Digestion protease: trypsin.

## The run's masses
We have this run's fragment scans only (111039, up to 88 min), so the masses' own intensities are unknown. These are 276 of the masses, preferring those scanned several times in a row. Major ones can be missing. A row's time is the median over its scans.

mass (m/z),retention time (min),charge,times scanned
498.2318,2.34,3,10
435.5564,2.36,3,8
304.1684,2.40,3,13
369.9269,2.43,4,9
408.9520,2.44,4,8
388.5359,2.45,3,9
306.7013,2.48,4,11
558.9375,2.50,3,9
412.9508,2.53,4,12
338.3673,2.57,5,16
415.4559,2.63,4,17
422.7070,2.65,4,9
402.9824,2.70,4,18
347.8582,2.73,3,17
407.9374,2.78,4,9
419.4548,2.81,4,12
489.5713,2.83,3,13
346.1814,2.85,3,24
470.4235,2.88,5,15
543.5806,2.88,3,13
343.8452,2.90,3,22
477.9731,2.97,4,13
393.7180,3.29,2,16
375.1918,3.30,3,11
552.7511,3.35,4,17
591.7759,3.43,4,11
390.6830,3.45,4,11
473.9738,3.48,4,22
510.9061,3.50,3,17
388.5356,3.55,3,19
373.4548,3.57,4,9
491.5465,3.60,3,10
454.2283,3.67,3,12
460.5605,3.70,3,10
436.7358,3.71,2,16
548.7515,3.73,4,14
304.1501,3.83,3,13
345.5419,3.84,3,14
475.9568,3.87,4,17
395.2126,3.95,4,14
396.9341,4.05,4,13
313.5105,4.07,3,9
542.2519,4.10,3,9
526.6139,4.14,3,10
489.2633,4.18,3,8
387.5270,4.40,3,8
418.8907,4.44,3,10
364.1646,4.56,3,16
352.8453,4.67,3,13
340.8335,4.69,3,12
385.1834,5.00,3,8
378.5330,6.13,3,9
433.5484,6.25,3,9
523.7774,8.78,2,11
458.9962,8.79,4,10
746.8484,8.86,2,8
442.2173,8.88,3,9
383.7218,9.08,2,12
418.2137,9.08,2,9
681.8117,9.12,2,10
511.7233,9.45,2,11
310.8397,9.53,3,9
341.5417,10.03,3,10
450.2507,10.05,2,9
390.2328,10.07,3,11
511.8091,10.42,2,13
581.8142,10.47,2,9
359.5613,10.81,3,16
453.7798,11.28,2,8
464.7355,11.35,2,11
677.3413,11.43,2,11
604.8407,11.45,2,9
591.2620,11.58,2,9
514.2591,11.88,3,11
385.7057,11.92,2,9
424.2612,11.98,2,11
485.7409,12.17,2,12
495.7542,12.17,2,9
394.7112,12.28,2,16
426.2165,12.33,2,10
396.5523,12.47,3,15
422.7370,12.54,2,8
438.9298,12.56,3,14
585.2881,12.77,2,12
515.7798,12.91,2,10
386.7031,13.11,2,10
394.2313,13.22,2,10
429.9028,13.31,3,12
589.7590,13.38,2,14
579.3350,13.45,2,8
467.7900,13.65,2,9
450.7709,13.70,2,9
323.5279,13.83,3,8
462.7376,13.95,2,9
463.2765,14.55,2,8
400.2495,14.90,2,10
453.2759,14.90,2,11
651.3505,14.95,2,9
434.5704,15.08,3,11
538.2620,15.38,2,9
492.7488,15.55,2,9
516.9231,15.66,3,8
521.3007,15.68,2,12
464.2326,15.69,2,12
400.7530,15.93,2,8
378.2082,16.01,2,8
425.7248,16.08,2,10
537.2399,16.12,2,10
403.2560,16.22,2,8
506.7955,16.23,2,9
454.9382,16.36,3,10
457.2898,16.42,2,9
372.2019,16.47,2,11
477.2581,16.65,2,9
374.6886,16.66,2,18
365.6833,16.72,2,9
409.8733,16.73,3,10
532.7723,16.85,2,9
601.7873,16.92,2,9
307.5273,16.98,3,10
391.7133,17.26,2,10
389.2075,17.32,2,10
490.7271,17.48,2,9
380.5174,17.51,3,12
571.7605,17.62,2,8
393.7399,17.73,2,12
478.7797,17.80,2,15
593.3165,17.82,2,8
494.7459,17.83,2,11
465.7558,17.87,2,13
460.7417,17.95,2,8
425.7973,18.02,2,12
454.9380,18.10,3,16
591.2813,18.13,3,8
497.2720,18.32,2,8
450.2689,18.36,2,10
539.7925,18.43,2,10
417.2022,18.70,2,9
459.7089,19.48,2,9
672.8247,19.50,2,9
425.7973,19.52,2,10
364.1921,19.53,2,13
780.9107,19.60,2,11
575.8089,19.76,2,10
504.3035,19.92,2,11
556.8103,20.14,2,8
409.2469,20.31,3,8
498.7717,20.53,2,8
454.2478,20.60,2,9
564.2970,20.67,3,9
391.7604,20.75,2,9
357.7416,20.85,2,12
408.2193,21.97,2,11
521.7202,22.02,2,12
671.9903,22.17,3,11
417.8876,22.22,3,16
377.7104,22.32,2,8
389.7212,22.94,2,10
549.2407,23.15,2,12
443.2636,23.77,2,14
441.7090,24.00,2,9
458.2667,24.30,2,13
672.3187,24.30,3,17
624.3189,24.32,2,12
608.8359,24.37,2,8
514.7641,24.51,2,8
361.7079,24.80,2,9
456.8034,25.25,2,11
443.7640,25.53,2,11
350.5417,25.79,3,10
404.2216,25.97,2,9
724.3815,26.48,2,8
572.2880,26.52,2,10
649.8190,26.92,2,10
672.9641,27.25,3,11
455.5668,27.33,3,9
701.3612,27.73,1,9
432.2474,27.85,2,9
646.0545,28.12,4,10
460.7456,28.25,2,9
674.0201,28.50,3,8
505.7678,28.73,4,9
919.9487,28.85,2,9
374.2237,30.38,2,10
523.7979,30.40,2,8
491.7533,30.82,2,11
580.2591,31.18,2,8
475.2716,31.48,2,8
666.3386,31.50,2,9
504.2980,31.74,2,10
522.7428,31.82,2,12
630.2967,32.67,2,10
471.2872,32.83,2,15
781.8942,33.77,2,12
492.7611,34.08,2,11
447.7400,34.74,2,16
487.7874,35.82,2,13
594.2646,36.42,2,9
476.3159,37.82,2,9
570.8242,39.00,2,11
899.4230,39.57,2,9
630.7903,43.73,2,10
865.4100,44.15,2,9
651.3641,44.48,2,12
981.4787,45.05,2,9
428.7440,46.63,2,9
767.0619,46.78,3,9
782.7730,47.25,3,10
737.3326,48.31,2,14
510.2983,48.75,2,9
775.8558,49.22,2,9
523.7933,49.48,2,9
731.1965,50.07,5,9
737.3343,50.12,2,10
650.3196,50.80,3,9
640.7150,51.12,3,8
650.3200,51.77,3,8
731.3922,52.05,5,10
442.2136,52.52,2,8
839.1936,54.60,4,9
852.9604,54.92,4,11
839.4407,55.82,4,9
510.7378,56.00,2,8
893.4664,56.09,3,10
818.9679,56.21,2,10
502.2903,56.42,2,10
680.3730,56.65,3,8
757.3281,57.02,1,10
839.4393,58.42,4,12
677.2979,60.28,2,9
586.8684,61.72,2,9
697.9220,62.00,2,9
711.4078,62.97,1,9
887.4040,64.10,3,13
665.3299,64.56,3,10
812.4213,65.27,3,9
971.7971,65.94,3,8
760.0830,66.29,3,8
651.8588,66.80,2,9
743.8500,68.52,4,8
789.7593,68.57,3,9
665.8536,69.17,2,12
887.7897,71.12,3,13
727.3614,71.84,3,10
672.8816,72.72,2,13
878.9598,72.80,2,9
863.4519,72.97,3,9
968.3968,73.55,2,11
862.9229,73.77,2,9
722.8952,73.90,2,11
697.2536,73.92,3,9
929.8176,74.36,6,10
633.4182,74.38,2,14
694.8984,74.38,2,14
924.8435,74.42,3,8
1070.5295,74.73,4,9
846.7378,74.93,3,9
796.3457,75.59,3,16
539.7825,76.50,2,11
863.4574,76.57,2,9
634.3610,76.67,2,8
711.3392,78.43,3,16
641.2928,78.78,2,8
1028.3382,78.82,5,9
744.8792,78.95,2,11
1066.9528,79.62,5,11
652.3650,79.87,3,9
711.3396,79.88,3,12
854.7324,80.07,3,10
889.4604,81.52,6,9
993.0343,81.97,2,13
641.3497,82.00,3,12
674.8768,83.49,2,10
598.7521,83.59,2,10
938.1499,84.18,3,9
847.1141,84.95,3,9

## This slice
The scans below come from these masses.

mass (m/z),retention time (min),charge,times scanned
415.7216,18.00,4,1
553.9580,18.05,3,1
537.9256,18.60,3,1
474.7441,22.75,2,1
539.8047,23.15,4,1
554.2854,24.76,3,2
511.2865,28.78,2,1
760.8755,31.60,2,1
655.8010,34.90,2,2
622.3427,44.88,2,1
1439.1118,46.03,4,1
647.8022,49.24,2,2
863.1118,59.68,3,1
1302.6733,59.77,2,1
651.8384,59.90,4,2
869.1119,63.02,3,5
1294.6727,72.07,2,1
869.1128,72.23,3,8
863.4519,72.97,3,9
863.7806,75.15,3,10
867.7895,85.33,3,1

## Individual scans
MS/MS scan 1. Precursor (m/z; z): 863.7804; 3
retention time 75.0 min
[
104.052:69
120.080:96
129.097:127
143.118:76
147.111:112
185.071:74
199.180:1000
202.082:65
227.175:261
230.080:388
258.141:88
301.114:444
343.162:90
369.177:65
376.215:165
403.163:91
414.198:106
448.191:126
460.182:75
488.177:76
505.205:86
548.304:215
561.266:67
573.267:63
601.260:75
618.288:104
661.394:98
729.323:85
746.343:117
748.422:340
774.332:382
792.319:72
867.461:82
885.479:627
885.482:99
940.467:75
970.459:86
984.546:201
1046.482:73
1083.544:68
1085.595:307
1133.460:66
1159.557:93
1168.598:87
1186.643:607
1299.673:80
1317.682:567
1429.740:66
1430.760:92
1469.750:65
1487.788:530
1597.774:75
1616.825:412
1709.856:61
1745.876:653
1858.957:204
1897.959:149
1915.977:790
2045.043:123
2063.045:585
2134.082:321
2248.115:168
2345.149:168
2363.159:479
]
Candidates, best first:
1) IIN[Deamidated]NAFGIEEGLMTTVHSITATQK, 45%
2) IINN[Deamidated]AFGIEEGLMTTVHSITATQK, 40%
3) IINNAFGIEEGLMTTVHSITATQK picked at isotope +1, 15%
Peak labels (top candidate): 147.111 [y1] | 376.215 [y3] | 548.304 [y5] | 661.394 [y6] | 748.422 [y7] | 885.479 [y8] | 984.546 [y9] | 1085.595 [y10] | 1186.643 [y11] | 1317.682 [y12] | 1430.760 [y13] | 1487.788 [y14] | 1616.825 [y15] | 1745.876 [y16] | 1858.957 [y17] | 1915.977 [y18] | 2063.045 [y19] | 2134.082 [y20] | 2248.115 [y21] | 2363.159 [y22] | 227.175 [b2] | 1159.557 [b11] | 258.141 [y2-NH3] | 867.461 [y8-H2O] | 1299.673 [y12-H2O] | 1897.959 [y18-H2O] | 2045.043 [y19-H2O] | 2345.149 [y22-H2O] | 199.180 [a2] | 301.114 [internal N[Deamidated]NA] | 343.162 [internal IN[Deamidated]N] | 414.198 [internal IN[Deamidated]NA] | 104.052 [imm M] | 120.080 [imm F]

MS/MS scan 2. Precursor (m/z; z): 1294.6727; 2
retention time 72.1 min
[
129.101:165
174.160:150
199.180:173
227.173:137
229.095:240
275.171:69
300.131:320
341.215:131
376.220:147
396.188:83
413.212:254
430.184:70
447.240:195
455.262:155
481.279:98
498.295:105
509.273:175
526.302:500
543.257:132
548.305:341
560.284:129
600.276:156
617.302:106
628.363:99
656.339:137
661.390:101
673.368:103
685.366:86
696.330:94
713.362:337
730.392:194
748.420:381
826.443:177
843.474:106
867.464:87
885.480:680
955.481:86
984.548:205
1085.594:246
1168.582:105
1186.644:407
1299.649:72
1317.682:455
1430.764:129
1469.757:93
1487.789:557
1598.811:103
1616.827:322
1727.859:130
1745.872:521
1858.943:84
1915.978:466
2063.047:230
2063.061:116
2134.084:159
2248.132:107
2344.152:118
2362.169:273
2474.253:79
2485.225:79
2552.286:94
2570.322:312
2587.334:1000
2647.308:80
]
Candidates, best first:
1) IINNAFGIEEGLMTTVHSITATQK, 99%
Peak labels: 275.171 [y2] | 376.220 [y3] | 548.305 [y5] | 661.390 [y6] | 748.420 [y7] | 885.480 [y8] | 984.548 [y9] | 1085.594 [y10] | 1186.644 [y11] | 1317.682 [y12] | 1430.764 [y13] | 1487.789 [y14] | 1616.827 [y15] | 1745.872 [y16] | 1858.943 [y17] | 1915.978 [y18] | 2063.047 [y19] | 2134.084 [y20] | 2248.132 [y21] | 2362.169 [y22] | 227.173 [b2] | 341.215 [b3] | 455.262 [b4] | 526.302 [b5] | 673.368 [b6] | 730.392 [b7] | 843.474 [b8] | 129.101 [y1-H2O] | 867.464 [y8-H2O] | 1598.811 [y15-H2O] | 1727.859 [y16-H2O] | 2344.152 [y22-H2O] | 509.273 [b5-NH3] | 656.339 [b6-NH3] | 713.362 [b7-NH3] | 826.443 [b8-NH3] | 955.481 [b9-NH3] | 199.180 [a2] | 229.095 [internal NN] | 300.131 [internal NNA] | 413.212 [internal INNA]

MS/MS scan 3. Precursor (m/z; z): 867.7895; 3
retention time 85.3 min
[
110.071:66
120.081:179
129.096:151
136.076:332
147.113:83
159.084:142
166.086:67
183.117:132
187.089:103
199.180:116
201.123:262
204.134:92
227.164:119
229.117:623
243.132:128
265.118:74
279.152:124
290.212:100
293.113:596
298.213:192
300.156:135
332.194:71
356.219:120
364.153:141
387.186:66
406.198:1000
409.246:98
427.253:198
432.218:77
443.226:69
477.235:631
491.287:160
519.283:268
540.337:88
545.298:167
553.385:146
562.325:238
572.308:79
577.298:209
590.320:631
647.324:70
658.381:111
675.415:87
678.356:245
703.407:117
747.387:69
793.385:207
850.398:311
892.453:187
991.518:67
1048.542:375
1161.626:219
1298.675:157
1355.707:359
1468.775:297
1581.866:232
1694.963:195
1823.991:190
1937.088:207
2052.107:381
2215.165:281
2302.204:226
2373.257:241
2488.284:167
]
Candidates, best first:
1) LDASYDLELLLGHLGVVDAFQQGK, 99%
Peak labels: 147.113 [y1] | 204.134 [y2] | 332.194 [y3] | 678.356 [y6] | 793.385 [y7] | 892.453 [y8] | 991.518 [y9] | 1048.542 [y10] | 1161.626 [y11] | 1298.675 [y12] | 1355.707 [y13] | 1468.775 [y14] | 1581.866 [y15] | 1694.963 [y16] | 1823.991 [y17] | 1937.088 [y18] | 2052.107 [y19] | 2215.165 [y20] | 2302.204 [y21] | 2373.257 [y22] | 2488.284 [y23] | 229.117 [b2] | 300.156 [b3] | 387.186 [b4] | 443.226 [y4-NH3] | 572.308 [y11-H2O²⁺] | 201.123 [a2] | 243.132 [internal LE] | 356.219 [internal LEL] | 110.071 [imm H] | 120.081 [imm F] | 136.076 [imm Y]

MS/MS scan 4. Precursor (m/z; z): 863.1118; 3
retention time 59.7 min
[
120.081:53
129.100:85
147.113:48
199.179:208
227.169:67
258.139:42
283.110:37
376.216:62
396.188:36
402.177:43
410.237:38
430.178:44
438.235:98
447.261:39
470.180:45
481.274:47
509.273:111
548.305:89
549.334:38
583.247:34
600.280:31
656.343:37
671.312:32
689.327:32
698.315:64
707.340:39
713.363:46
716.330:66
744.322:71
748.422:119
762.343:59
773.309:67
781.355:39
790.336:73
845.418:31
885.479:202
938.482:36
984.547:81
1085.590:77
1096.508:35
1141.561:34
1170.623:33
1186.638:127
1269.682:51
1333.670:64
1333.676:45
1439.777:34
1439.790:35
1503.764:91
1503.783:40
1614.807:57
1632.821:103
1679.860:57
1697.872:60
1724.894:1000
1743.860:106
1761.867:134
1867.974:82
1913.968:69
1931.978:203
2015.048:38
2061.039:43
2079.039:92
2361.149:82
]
Candidates, best first:
1) IIN[Ammonia-loss]NAFGIEEGLM[Oxidation]TTVHSITATQK, 35%
2) IINN[Ammonia-loss]AFGIEEGLM[Oxidation]TTVHSITATQK, 35%
The fragments leave the site open.
Peak labels (top candidate): 147.113 [y1] | 376.216 [y3] | 447.261 [y4] | 548.305 [y5] | 748.422 [y7] | 885.479 [y8] | 984.547 [y9] | 1085.590 [y10] | 1186.638 [y11] | 1333.676 [y12] | 1503.783 [y14] | 1632.821 [y15] | 1761.867 [y16] | 1931.978 [y18] | 2079.039 [y19] | 2361.149 [y22] | 438.235 [b4] | 509.273 [b5] | 656.343 [b6] | 713.363 [b7] | 1141.561 [b11] | 1269.682 [y12-CH4SO] | 1439.790 [y14-CH4SO] | 1614.807 [y15-H2O] | 1697.872 [y16-CH4SO] | 1743.860 [y16-H2O] | 1867.974 [y18-CH4SO] | 1913.968 [y18-H2O] | 2015.048 [y19-CH4SO] | 2061.039 [y19-H2O] | 199.179 [a2] | 410.237 [a4] | 481.274 [a5] | 396.188 [internal IN[Ammonia-loss]NA] | 120.081 [imm F]

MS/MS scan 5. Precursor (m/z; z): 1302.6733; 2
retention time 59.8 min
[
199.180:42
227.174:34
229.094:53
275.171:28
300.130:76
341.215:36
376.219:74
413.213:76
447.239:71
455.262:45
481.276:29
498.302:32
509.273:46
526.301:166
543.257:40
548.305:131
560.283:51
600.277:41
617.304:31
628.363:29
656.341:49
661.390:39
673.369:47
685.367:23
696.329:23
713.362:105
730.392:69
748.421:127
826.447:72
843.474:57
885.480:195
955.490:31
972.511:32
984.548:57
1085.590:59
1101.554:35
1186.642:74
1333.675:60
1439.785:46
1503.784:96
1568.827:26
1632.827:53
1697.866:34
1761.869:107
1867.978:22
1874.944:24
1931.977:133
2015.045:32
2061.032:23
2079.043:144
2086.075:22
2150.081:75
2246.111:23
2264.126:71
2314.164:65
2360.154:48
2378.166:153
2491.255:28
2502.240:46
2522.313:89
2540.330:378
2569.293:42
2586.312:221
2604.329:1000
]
Against scan 2, this peptide measures about 16.00 Da heavier. The peaks in common include that scan's y3, y5, y6, y7, y8, y9, y10 and y11. Moved by the same mass: that scan's y12 to 1333.675, y14 to 1503.784, y15 to 1632.827, y16 to 1761.869, y17 to 1874.944.
Candidates, best first:
1) IINNAFGIEEGLM[Oxidation]TTVHSITATQK, 99%
Peak labels: 275.171 [y2] | 376.219 [y3] | 548.305 [y5] | 661.390 [y6] | 748.421 [y7] | 885.480 [y8] | 984.548 [y9] | 1085.590 [y10] | 1186.642 [y11] | 1333.675 [y12] | 1503.784 [y14] | 1632.827 [y15] | 1761.869 [y16] | 1874.944 [y17] | 1931.977 [y18] | 2079.043 [y19] | 2150.081 [y20] | 2264.126 [y21] | 2378.166 [y22] | 2491.255 [y23] | 227.174 [b2] | 341.215 [b3] | 455.262 [b4] | 526.301 [b5] | 673.369 [b6] | 730.392 [b7] | 843.474 [b8] | 972.511 [b9] | 1101.554 [b10] | 1439.785 [y14-CH4SO] | 1568.827 [y15-CH4SO] | 1697.866 [y16-CH4SO] | 1867.978 [y18-CH4SO] | 2015.045 [y19-CH4SO] | 2061.032 [y19-H2O] | 2086.075 [y20-CH4SO] | 2246.111 [y21-H2O] | 2314.164 [y22-CH4SO] | 2360.154 [y22-H2O] | 509.273 [b5-NH3] | 656.341 [b6-NH3] | 713.362 [b7-NH3] | 826.447 [b8-NH3] | 955.490 [b9-NH3] | 199.180 [a2] | 498.302 [a5] | 2604.329 [p] | 229.094 [internal NN] | 300.130 [internal NNA] | 413.213 [internal INNA]

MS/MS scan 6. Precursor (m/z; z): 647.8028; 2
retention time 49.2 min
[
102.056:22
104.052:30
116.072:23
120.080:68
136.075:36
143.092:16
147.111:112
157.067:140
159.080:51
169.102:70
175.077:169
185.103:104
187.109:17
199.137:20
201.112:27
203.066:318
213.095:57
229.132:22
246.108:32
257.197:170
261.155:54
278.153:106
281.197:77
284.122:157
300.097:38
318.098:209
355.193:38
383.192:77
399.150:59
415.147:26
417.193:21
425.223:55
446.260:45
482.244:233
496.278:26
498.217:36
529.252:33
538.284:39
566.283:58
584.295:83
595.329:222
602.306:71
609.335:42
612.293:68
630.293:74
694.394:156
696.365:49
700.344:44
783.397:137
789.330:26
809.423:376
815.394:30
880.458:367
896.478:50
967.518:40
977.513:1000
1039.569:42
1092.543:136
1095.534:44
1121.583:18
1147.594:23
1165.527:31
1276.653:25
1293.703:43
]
Candidates, best first:
1) SDDPADVIGFMK, 99%
Peak labels: 147.111 [y1] | 278.153 [y2] | 425.223 [y3] | 482.244 [y4] | 595.329 [y5] | 694.394 [y6] | 809.423 [y7] | 880.458 [y8] | 977.513 [y9] | 1092.543 [y10] | 203.066 [b2] | 318.098 [b3] | 415.147 [b4] | 284.122 [internal DPA] | 383.192 [internal PADV] | 399.150 [internal DDPA] | 496.278 [internal PADVI] | 104.052 [imm M] | 120.080 [imm F]
Apparently also in the isolation window: SAEEVASDIAALSSYGTIR, charge 3, m/z 647.33; its peaks: 609.335 [y5] | 696.365 [y6] | 783.397 [y7] | 789.330 [b8] | 896.478 [y8] | 967.518 [y9]

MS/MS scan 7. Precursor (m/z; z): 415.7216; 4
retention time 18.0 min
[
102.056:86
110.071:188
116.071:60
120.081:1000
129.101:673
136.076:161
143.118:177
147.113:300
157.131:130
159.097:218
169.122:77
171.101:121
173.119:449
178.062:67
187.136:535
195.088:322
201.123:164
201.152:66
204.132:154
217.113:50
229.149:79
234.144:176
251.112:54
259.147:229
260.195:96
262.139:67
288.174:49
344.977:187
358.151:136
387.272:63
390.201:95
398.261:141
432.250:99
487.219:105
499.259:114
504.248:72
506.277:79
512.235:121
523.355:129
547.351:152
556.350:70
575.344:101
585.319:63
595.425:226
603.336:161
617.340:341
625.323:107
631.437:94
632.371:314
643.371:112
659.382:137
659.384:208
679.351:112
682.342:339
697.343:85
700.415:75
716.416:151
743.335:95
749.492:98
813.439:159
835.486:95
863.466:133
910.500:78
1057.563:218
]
Candidates, best first:
1) GHYVSLRPFVNGEGK, 99%
Peak labels: 147.113 [y1] | 204.132 [y2] | 390.201 [y4] | 504.248 [y5] | 195.088 [b2] | 358.151 [b3] | 813.439 [b7] | 910.500 [b8] | 1057.563 [b9] | 129.101 [y1-H2O] | 487.219 [y5-NH3] | 102.056 [imm E] | 110.071 [imm H] | 120.081 [imm F] | 136.076 [imm Y]

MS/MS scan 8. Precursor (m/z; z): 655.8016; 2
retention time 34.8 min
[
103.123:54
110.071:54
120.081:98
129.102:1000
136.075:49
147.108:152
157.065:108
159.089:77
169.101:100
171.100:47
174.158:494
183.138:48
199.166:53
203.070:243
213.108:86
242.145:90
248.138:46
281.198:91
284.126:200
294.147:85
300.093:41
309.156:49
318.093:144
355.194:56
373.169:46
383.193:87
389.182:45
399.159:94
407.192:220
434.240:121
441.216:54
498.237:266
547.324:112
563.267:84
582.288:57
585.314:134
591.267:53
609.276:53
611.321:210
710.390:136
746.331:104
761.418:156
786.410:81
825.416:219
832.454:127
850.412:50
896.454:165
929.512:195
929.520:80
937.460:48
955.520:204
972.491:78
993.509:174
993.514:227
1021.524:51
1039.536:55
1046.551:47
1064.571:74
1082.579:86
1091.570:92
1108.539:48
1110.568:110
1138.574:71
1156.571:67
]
Relative to scan 6, the neutral mass is about 16.00 Da heavier. Shared peaks include scan 6's b3. Moved by the same mass: scan 6's y2 to 294.147, y3 to 441.216, y4 to 498.237, y5 to 611.321, y6 to 710.390.
Candidates, best first:
1) SDDPADVIGFM[Oxidation]K, 99%
Peak labels: 294.147 [y2] | 441.216 [y3] | 498.237 [y4] | 611.321 [y5] | 710.390 [y6] | 825.416 [y7] | 896.454 [y8] | 993.509 [y9] | 1108.539 [y10] | 318.093 [b3] | 129.102 [y1-H2O] | 434.240 [y4-CH4SO] | 547.324 [y5-CH4SO] | 761.418 [y7-CH4SO] | 832.454 [y8-CH4SO] | 929.512 [y9-CH4SO] | 284.126 [internal DPA] | 383.193 [internal PADV] | 120.081 [imm F]

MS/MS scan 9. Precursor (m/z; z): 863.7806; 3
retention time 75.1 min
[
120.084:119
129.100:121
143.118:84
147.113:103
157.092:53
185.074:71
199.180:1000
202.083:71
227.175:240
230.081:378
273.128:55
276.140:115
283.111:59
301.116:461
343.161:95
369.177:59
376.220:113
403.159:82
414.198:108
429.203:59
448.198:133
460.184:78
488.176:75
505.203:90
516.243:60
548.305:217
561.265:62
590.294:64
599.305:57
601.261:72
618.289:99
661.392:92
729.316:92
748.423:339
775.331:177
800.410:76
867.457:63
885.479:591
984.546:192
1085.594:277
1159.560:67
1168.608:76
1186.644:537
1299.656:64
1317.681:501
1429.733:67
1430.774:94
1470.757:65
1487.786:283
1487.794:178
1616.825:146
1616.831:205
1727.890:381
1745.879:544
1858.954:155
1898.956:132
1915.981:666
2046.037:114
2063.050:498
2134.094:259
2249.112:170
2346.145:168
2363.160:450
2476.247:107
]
Candidates, best first:
1) IINN[Deamidated]AFGIEEGLMTTVHSITATQK, 45%
2) IIN[Deamidated]NAFGIEEGLMTTVHSITATQK, 45%
The fragments leave the site open.
Peak labels (top candidate): 147.113 [y1] | 376.220 [y3] | 548.305 [y5] | 661.392 [y6] | 748.423 [y7] | 885.479 [y8] | 984.546 [y9] | 1085.594 [y10] | 1186.644 [y11] | 1317.681 [y12] | 1430.774 [y13] | 1487.786 [y14] | 1616.831 [y15] | 1745.879 [y16] | 1858.954 [y17] | 1915.981 [y18] | 2063.050 [y19] | 2134.094 [y20] | 2249.112 [y21] | 2363.160 [y22] | 2476.247 [y23] | 227.175 [b2] | 1159.560 [b11] | 867.457 [y8-H2O] | 1299.656 [y12-H2O] | 1470.757 [y14-NH3] | 800.410 [y15-NH3²⁺] | 1898.956 [y18-NH3] | 2046.037 [y19-NH3] | 2346.145 [y22-NH3] | 199.180 [a2] | 301.116 [internal NN[Deamidated]A] | 343.161 [internal INN[Deamidated]] | 414.198 [internal INN[Deamidated]A]

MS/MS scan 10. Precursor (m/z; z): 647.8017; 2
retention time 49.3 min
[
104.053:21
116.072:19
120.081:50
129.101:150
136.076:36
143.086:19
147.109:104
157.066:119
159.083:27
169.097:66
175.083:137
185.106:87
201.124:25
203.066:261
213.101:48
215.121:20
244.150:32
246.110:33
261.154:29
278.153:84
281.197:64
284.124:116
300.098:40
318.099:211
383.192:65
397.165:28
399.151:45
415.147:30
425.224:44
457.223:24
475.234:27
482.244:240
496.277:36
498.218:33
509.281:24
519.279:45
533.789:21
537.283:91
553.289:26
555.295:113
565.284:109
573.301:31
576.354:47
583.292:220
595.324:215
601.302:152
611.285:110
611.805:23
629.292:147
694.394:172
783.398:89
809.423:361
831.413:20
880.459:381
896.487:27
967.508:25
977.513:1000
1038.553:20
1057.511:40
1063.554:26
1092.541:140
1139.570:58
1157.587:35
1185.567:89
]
The same precursor as scan 6 and at about the same time. Recurring here: scan 6's y3, y4, y5, y6, y7, y8, y9 and y10.
Candidates, best first:
1) SDDPADVIGFMK, 99%
Peak labels: 278.153 [y2] | 425.224 [y3] | 482.244 [y4] | 595.324 [y5] | 694.394 [y6] | 809.423 [y7] | 880.459 [y8] | 977.513 [y9] | 1092.541 [y10] | 203.066 [b2] | 415.147 [b4] | 129.101 [y1-H2O] | 169.097 [internal PA] | 284.124 [internal DPA] | 383.192 [internal PADV] | 399.151 [internal DDPA] | 496.277 [internal PADVI] | 104.053 [imm M] | 120.081 [imm F]

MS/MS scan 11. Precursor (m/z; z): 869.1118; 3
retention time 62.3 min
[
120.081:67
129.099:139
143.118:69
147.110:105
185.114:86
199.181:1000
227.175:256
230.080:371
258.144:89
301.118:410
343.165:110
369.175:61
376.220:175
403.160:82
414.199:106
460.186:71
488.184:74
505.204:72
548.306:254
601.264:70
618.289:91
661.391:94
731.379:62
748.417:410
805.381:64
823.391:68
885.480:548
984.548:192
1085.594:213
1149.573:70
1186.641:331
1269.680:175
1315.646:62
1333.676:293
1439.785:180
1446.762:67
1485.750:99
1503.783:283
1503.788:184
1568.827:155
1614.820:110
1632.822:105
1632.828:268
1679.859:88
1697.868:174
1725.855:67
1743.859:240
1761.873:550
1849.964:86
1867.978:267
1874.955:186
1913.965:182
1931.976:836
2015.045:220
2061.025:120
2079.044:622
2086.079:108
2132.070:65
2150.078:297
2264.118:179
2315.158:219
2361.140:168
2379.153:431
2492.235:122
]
Against scan 5, this peptide measures about 0.98 Da heavier. Shared peaks include scan 5's y14, y15, y16, y17, y18, y19, y20 and y21. Moved by the same mass: scan 5's b7 to 731.379, y22 to 2379.153, y23 to 2492.235.
Candidates, best first:
1) IIN[Deamidated]NAFGIEEGLM[Oxidation]TTVHSITATQK, 55%
2) IINN[Deamidated]AFGIEEGLM[Oxidation]TTVHSITATQK, 40%
The fragments leave the site open.
Peak labels (top candidate): 147.110 [y1] | 376.220 [y3] | 548.306 [y5] | 661.391 [y6] | 748.417 [y7] | 885.480 [y8] | 984.548 [y9] | 1085.594 [y10] | 1186.641 [y11] | 1333.676 [y12] | 1446.762 [y13] | 1503.783 [y14] | 1632.828 [y15] | 1761.873 [y16] | 1874.955 [y17] | 1931.976 [y18] | 2079.044 [y19] | 2150.078 [y20] | 2264.118 [y21] | 2379.153 [y22] | 2492.235 [y23] | 227.175 [b2] | 731.379 [b7] | 258.144 [y2-NH3] | 1269.680 [y12-CH4SO] | 1439.785 [y14-CH4SO] | 1568.827 [y15-CH4SO] | 1614.820 [y15-H2O] | 1697.868 [y16-CH4SO] | 1743.859 [y16-H2O] | 1867.978 [y18-CH4SO] | 1913.965 [y18-H2O] | 2015.045 [y19-CH4SO] | 2061.025 [y19-H2O] | 2086.079 [y20-CH4SO] | 2132.070 [y20-H2O] | 2315.158 [y22-CH4SO] | 2361.140 [y22-H2O] | 199.181 [a2] | 414.199 [internal IN[Deamidated]NA] | 120.081 [imm F]

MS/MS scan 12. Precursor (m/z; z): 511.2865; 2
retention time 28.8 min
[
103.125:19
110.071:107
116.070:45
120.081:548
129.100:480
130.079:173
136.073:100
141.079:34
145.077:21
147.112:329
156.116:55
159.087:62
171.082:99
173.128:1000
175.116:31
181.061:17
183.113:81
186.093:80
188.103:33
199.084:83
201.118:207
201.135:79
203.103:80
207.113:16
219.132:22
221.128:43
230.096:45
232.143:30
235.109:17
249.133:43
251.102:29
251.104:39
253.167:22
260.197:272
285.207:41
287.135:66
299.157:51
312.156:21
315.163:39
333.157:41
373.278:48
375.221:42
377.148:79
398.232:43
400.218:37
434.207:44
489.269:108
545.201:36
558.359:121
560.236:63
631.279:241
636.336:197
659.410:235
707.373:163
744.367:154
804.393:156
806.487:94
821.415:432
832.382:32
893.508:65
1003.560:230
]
Candidates, best first:
1) QSFTNAILK, 99%
Peak labels: 147.112 [y1] | 260.197 [y2] | 373.278 [y3] | 558.359 [y5] | 659.410 [y6] | 806.487 [y7] | 893.508 [y8] | 129.100 [y1-H2O] | 560.236 [b5-H2O] | 631.279 [b6-H2O] | 744.367 [b7-H2O] | 188.103 [a2] | 287.135 [internal TNA] | 400.218 [internal TNAI] | 120.081 [imm F]

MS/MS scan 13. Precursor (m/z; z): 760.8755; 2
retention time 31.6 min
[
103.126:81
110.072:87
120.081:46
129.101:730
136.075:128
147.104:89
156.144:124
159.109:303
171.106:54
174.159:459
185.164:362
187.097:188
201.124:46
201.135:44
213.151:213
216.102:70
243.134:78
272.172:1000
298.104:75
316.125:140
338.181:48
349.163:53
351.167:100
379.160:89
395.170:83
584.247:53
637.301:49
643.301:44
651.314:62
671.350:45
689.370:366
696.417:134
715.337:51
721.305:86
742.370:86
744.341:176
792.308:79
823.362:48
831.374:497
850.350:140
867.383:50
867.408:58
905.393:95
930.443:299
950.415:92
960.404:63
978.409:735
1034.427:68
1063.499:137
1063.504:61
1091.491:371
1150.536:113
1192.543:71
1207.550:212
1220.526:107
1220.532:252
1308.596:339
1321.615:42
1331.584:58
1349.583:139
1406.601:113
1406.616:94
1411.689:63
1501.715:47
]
Candidates, best first:
1) LVTGGYVSGWNDPR, 99%
Peak labels: 272.172 [y2] | 744.341 [y6] | 831.374 [y7] | 930.443 [y8] | 1150.536 [y10] | 1207.550 [y11] | 1308.596 [y12] | 185.164 [a2] | 379.160 [internal TGGY] | 136.075 [imm Y]

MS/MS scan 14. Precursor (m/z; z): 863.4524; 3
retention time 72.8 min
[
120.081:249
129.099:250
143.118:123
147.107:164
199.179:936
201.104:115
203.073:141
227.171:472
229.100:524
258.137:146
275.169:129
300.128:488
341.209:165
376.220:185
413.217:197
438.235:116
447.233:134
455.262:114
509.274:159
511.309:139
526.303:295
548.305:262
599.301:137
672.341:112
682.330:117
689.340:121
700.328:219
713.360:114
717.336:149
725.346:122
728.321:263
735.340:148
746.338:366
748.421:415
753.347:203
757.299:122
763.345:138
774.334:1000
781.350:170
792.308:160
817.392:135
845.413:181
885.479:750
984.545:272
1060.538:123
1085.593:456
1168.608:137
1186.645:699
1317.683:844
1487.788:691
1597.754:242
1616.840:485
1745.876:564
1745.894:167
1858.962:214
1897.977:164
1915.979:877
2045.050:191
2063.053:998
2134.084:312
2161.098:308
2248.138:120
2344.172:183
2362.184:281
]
Same neutral mass as scan 2, at another charge. The peaks in common include that scan's y15, y16, y17, y18, y19, y20, y21 and y22.
Candidates, best first:
1) IINNAFGIEEGLMTTVHSITATQK, 99%
Peak labels: 275.169 [y2] | 376.220 [y3] | 548.305 [y5] | 748.421 [y7] | 885.479 [y8] | 984.545 [y9] | 1085.593 [y10] | 1186.645 [y11] | 1317.683 [y12] | 1487.788 [y14] | 1616.840 [y15] | 1745.876 [y16] | 1858.962 [y17] | 1915.979 [y18] | 2063.053 [y19] | 2134.084 [y20] | 2248.138 [y21] | 2362.184 [y22] | 455.262 [b4] | 526.303 [b5] | 1897.977 [y18-H2O] | 2045.050 [y19-H2O] | 2344.172 [y22-H2O] | 438.235 [b4-NH3] | 509.274 [b5-NH3] | 713.360 [b7-NH3] | 199.179 [a2] | 300.128 [internal NNA] | 413.217 [internal INNA] | 120.081 [imm F]

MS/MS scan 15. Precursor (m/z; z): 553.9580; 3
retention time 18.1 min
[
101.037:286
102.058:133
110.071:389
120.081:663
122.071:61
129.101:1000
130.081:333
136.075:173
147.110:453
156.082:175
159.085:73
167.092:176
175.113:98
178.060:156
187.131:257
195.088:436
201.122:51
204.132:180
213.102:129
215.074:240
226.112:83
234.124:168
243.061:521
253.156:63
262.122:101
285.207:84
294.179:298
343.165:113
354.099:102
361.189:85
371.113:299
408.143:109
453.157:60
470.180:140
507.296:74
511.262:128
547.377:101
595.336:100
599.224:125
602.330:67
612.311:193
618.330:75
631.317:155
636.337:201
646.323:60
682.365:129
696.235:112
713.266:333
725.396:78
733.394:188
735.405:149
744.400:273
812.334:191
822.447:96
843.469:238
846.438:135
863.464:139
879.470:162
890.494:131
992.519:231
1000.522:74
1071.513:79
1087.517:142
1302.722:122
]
Same neutral mass as scan 7, in a different charge state and at about the same time. The peaks in common include that scan's b2, y1 and y2.
Candidates, best first:
1) GHYVSLRPFVNGEGK, 90%
Peak labels: 147.110 [y1] | 204.132 [y2] | 167.092 [y3²⁺] | 602.330 [y11²⁺] | 1302.722 [y12] | 733.394 [y13²⁺] | 195.088 [b2] | 129.101 [y1-H2O] | 361.189 [internal FVN] | 110.071 [imm H] | 120.081 [imm F] | 136.075 [imm Y]

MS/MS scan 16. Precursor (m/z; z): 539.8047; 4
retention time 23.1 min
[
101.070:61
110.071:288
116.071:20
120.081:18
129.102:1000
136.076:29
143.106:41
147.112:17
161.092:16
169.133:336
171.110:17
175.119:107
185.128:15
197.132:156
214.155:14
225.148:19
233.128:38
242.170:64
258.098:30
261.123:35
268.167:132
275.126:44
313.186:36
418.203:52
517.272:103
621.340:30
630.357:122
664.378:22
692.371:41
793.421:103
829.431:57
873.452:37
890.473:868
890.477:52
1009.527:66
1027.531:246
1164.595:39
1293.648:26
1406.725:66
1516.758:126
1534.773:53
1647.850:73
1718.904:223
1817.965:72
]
Candidates, best first:
1) IKPVALQIEHHPYLVQDR, 99%
Peak labels: 175.119 [y1] | 418.203 [y3] | 517.272 [y4] | 630.357 [y5] | 793.421 [y6] | 890.473 [y7] | 1027.531 [y8] | 1164.595 [y9] | 1293.648 [y10] | 1406.725 [y11] | 1534.773 [y12] | 1647.850 [y13] | 1718.904 [y14] | 1817.965 [y15] | 873.452 [y7-NH3] | 1009.527 [y8-H2O] | 1516.758 [y12-H2O] | 185.128 [internal AL] | 233.128 [internal PY-CO] | 261.123 [internal PY] | 268.167 [internal PVA] | 275.126 [internal HH] | 313.186 [internal ALQ] | 101.070 [imm Q] | 110.071 [imm H] | 136.076 [imm Y]

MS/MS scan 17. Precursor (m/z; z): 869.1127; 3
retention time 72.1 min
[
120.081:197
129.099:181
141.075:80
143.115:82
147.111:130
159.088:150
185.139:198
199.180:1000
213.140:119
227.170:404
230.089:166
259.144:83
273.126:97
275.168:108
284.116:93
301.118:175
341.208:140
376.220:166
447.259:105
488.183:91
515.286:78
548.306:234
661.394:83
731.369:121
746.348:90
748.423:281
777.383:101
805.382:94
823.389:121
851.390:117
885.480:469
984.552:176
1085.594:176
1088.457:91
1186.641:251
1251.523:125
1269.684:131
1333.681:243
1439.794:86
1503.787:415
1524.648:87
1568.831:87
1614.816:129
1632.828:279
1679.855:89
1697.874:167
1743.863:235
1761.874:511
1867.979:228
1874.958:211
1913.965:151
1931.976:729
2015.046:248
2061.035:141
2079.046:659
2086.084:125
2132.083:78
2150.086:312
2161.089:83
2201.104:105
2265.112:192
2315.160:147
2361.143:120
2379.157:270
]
Candidates, best first:
1) IIN[Deamidated]NAFGIEEGLM[Oxidation]TTVHSITATQK, 45%
2) IINN[Deamidated]AFGIEEGLM[Oxidation]TTVHSITATQK, 40%
3) IINNAFGIEEGLM[Oxidation]TTVHSITATQK picked at isotope +1, 5%
Peak labels (top candidate): 147.111 [y1] | 376.220 [y3] | 447.259 [y4] | 548.306 [y5] | 661.394 [y6] | 748.423 [y7] | 885.480 [y8] | 984.552 [y9] | 1085.594 [y10] | 1186.641 [y11] | 1333.681 [y12] | 1503.787 [y14] | 1632.828 [y15] | 1761.874 [y16] | 1874.958 [y17] | 1931.976 [y18] | 2079.046 [y19] | 2150.086 [y20] | 2379.157 [y22] | 731.369 [b7] | 1269.684 [y12-CH4SO] | 1439.794 [y14-CH4SO] | 1568.831 [y15-CH4SO] | 1614.816 [y15-H2O] | 1697.874 [y16-CH4SO] | 1743.863 [y16-H2O] | 1867.979 [y18-CH4SO] | 1913.965 [y18-H2O] | 2015.046 [y19-CH4SO] | 2061.035 [y19-H2O] | 2086.084 [y20-CH4SO] | 2132.083 [y20-H2O] | 2315.160 [y22-CH4SO] | 2361.143 [y22-H2O] | 199.180 [a2] | 120.081 [imm F]

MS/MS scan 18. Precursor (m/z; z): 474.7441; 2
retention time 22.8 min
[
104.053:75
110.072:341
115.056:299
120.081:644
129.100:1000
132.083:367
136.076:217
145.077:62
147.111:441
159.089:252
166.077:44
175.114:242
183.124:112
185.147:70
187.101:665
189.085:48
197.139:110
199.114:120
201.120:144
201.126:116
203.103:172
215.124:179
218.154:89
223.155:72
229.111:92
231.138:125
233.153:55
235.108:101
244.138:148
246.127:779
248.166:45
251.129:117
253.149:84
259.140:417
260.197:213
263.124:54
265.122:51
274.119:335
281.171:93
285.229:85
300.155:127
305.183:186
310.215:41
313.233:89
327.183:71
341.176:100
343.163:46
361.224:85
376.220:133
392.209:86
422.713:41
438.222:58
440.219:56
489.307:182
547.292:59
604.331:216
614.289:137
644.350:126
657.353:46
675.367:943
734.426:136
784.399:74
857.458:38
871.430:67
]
Candidates, best first:
1) SWADIASAK, 99%
Peak labels: 147.111 [y1] | 218.154 [y2] | 305.183 [y3] | 376.220 [y4] | 489.307 [y5] | 604.331 [y6] | 675.367 [y7] | 274.119 [b2] | 201.126 [y2-NH3] | 657.353 [y7-H2O] | 422.713 [y8-NH3²⁺] | 246.127 [a2] | 300.155 [internal ADI]

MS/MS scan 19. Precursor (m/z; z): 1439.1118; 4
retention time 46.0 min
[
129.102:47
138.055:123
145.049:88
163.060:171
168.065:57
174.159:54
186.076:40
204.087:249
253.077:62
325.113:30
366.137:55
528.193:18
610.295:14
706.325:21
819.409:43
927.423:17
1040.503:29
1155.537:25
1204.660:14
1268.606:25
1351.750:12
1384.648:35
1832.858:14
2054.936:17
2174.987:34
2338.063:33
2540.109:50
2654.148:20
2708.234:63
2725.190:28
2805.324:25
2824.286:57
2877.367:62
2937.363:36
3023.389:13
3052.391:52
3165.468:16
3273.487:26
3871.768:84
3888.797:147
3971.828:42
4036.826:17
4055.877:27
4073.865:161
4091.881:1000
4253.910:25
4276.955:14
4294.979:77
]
Candidates, best first:
1) GPSQAQHISYSLDGGYTFQHYSDNAVLDIN[Glycan:HexNAc2Hex9]SSNFR, 90%
Peak labels: 610.295 [y5] | 706.325 [b7] | 819.409 [b8] | 1384.648 [b13] | 2174.987 [b20] | 2338.063 [b21] | 2540.109 [b23] | 2654.148 [b24] | 2725.190 [b25] | 2824.286 [b26] | 2937.363 [b27] | 3052.391 [b28] | 3165.468 [b29] | 138.055 [ox HexNAc fragment] | 168.065 [ox HexNAc-2H2O] | 186.076 [ox HexNAc-H2O] | 204.087 [ox HexNAc] | 366.137 [ox HexHexNAc] | 528.193 [ox Hex2HexNAc] | 3888.797 [Y0] | 4091.881 [Y1] | 4294.979 [Y2]

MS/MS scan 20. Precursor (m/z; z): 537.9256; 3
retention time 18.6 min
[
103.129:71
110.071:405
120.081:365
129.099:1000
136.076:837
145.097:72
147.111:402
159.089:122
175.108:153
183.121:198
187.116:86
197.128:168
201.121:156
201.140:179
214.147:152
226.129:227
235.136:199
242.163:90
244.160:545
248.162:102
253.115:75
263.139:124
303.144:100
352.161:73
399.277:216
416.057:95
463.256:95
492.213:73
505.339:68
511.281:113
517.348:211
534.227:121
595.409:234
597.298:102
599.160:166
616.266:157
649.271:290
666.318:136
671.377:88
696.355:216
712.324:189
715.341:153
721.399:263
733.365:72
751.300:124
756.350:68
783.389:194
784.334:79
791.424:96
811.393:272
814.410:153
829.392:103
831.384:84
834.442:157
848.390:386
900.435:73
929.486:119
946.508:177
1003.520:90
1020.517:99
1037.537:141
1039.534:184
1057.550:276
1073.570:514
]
Candidates, best first:
1) VDHLSNYSSDFVTK, 75%
Peak labels: 147.111 [y1] | 248.162 [y2] | 696.355 [y6] | 783.389 [y7] | 352.161 [b3] | 666.318 [b6] | 829.392 [b7] | 110.071 [imm H] | 120.081 [imm F] | 136.076 [imm Y]

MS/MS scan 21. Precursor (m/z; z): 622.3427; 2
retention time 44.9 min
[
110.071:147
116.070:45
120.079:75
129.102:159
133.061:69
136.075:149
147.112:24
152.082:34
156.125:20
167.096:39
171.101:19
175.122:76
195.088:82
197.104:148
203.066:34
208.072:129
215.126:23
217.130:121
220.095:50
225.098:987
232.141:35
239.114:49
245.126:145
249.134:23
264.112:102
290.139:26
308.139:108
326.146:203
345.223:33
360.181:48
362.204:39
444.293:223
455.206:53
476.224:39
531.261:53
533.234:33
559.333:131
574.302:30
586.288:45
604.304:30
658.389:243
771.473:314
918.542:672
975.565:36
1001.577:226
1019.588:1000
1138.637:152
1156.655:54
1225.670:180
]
Candidates, best first:
1) SHTFLVDVLGR, 99%
Peak labels: 175.122 [y1] | 232.141 [y2] | 345.223 [y3] | 444.293 [y4] | 658.389 [y6] | 771.473 [y7] | 918.542 [y8] | 1019.588 [y9] | 1156.655 [y10] | 225.098 [b2] | 326.146 [b3] | 1001.577 [y9-H2O] | 1138.637 [y10-H2O] | 308.139 [b3-H2O] | 455.206 [b4-H2O] | 197.104 [a2] | 239.114 [internal HT] | 110.071 [imm H] | 120.079 [imm F]

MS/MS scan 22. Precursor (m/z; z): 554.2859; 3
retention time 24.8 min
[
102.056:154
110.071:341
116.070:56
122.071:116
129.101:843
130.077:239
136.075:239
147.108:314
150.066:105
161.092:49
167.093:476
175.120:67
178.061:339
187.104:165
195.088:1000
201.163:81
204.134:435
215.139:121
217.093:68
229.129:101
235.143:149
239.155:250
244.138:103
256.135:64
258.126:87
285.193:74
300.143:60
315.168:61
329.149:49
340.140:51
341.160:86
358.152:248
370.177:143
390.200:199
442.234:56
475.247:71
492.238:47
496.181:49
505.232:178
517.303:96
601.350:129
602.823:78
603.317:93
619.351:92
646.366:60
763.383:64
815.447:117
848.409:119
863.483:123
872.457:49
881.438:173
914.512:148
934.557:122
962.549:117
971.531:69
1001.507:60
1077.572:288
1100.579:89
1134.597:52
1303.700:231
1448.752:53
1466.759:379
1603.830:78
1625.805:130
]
Compared with scan 7, this peptide measures about 0.98 Da heavier. The peaks in common include that scan's b2, b3, y2 and y4. Shifted by that mass: scan 7's y5 to 505.232.
Candidates, best first:
1) GHYVSLRPFVN[Deamidated]GEGK, 98%
Peak labels: 204.134 [y2] | 167.093 [y3²⁺] | 390.200 [y4] | 505.232 [y5] | 848.409 [y8] | 602.823 [y11²⁺] | 1303.700 [y12] | 1466.759 [y13] | 1603.830 [y14] | 195.088 [b2] | 358.152 [b3] | 129.101 [y1-H2O] | 315.168 [y3-H2O] | 1100.579 [y10-NH3] | 1448.752 [y13-H2O] | 340.140 [b3-H2O] | 102.056 [imm E] | 110.071 [imm H] | 136.075 [imm Y]

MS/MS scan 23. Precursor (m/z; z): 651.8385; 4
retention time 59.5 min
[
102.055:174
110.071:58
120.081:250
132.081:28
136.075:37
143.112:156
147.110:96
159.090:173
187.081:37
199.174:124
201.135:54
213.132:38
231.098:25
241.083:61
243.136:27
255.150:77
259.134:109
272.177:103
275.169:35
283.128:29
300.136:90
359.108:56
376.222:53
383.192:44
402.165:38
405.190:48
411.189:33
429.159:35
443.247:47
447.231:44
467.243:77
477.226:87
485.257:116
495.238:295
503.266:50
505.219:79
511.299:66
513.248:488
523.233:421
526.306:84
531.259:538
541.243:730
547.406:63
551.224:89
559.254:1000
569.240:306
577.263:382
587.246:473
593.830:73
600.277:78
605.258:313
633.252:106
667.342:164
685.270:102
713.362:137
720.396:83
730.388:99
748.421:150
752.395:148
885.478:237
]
Same neutral mass as scan 5, at another charge and at about the same time. Shared peaks include scan 5's b5, b7, y2, y3, y7 and y8.
Candidates, best first:
1) IINNAFGIEEGLM[Oxidation]TTVHSITATQK, 90%
Peak labels: 275.169 [y2] | 376.222 [y3] | 748.421 [y7] | 885.478 [y8] | 443.247 [y8²⁺] | 593.830 [y11²⁺] | 667.342 [y12²⁺] | 752.395 [y14²⁺] | 526.306 [b5] | 730.388 [b7] | 720.396 [y14-CH4SO²⁺] | 713.362 [b7-NH3] | 102.055 [imm E] | 110.071 [imm H] | 120.081 [imm F]

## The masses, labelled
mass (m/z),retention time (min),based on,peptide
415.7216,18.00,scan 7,GHYVSLRPFVNGEGK
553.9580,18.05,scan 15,GHYVSLRPFVNGEGK
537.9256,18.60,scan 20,VDHLSNYSSDFVTK (uncertain)
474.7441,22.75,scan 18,SWADIASAK
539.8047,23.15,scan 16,IKPVALQIEHHPYLVQDR
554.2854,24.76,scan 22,GHYVSLRPFVN[Deamidated]GEGK
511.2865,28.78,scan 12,QSFTNAILK
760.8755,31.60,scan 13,LVTGGYVSGWNDPR
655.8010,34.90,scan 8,SDDPADVIGFM[Oxidation]K
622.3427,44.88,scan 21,SHTFLVDVLGR
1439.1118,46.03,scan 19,GPSQAQHISYSLDGGYTFQHYSDNAVLDIN[Glycan:HexNAc2Hex9]SSNFR
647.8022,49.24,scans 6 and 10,SDDPADVIGFMK
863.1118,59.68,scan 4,IIN[Ammonia-loss]NAFGIEEGLM[Oxidation]TTVHSITATQK (only a guess)
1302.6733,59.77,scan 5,IINNAFGIEEGLM[Oxidation]TTVHSITATQK
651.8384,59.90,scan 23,IINNAFGIEEGLM[Oxidation]TTVHSITATQK
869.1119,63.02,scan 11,IIN[Deamidated]NAFGIEEGLM[Oxidation]TTVHSITATQK (site uncertain)
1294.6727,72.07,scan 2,IINNAFGIEEGLMTTVHSITATQK
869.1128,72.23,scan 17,IIN[Deamidated]NAFGIEEGLM[Oxidation]TTVHSITATQK (modification uncertain)
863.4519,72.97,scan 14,IINNAFGIEEGLMTTVHSITATQK
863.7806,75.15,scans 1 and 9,IINN[Deamidated]AFGIEEGLMTTVHSITATQK (site uncertain)
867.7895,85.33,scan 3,LDASYDLELLLGHLGVVDAFQQGK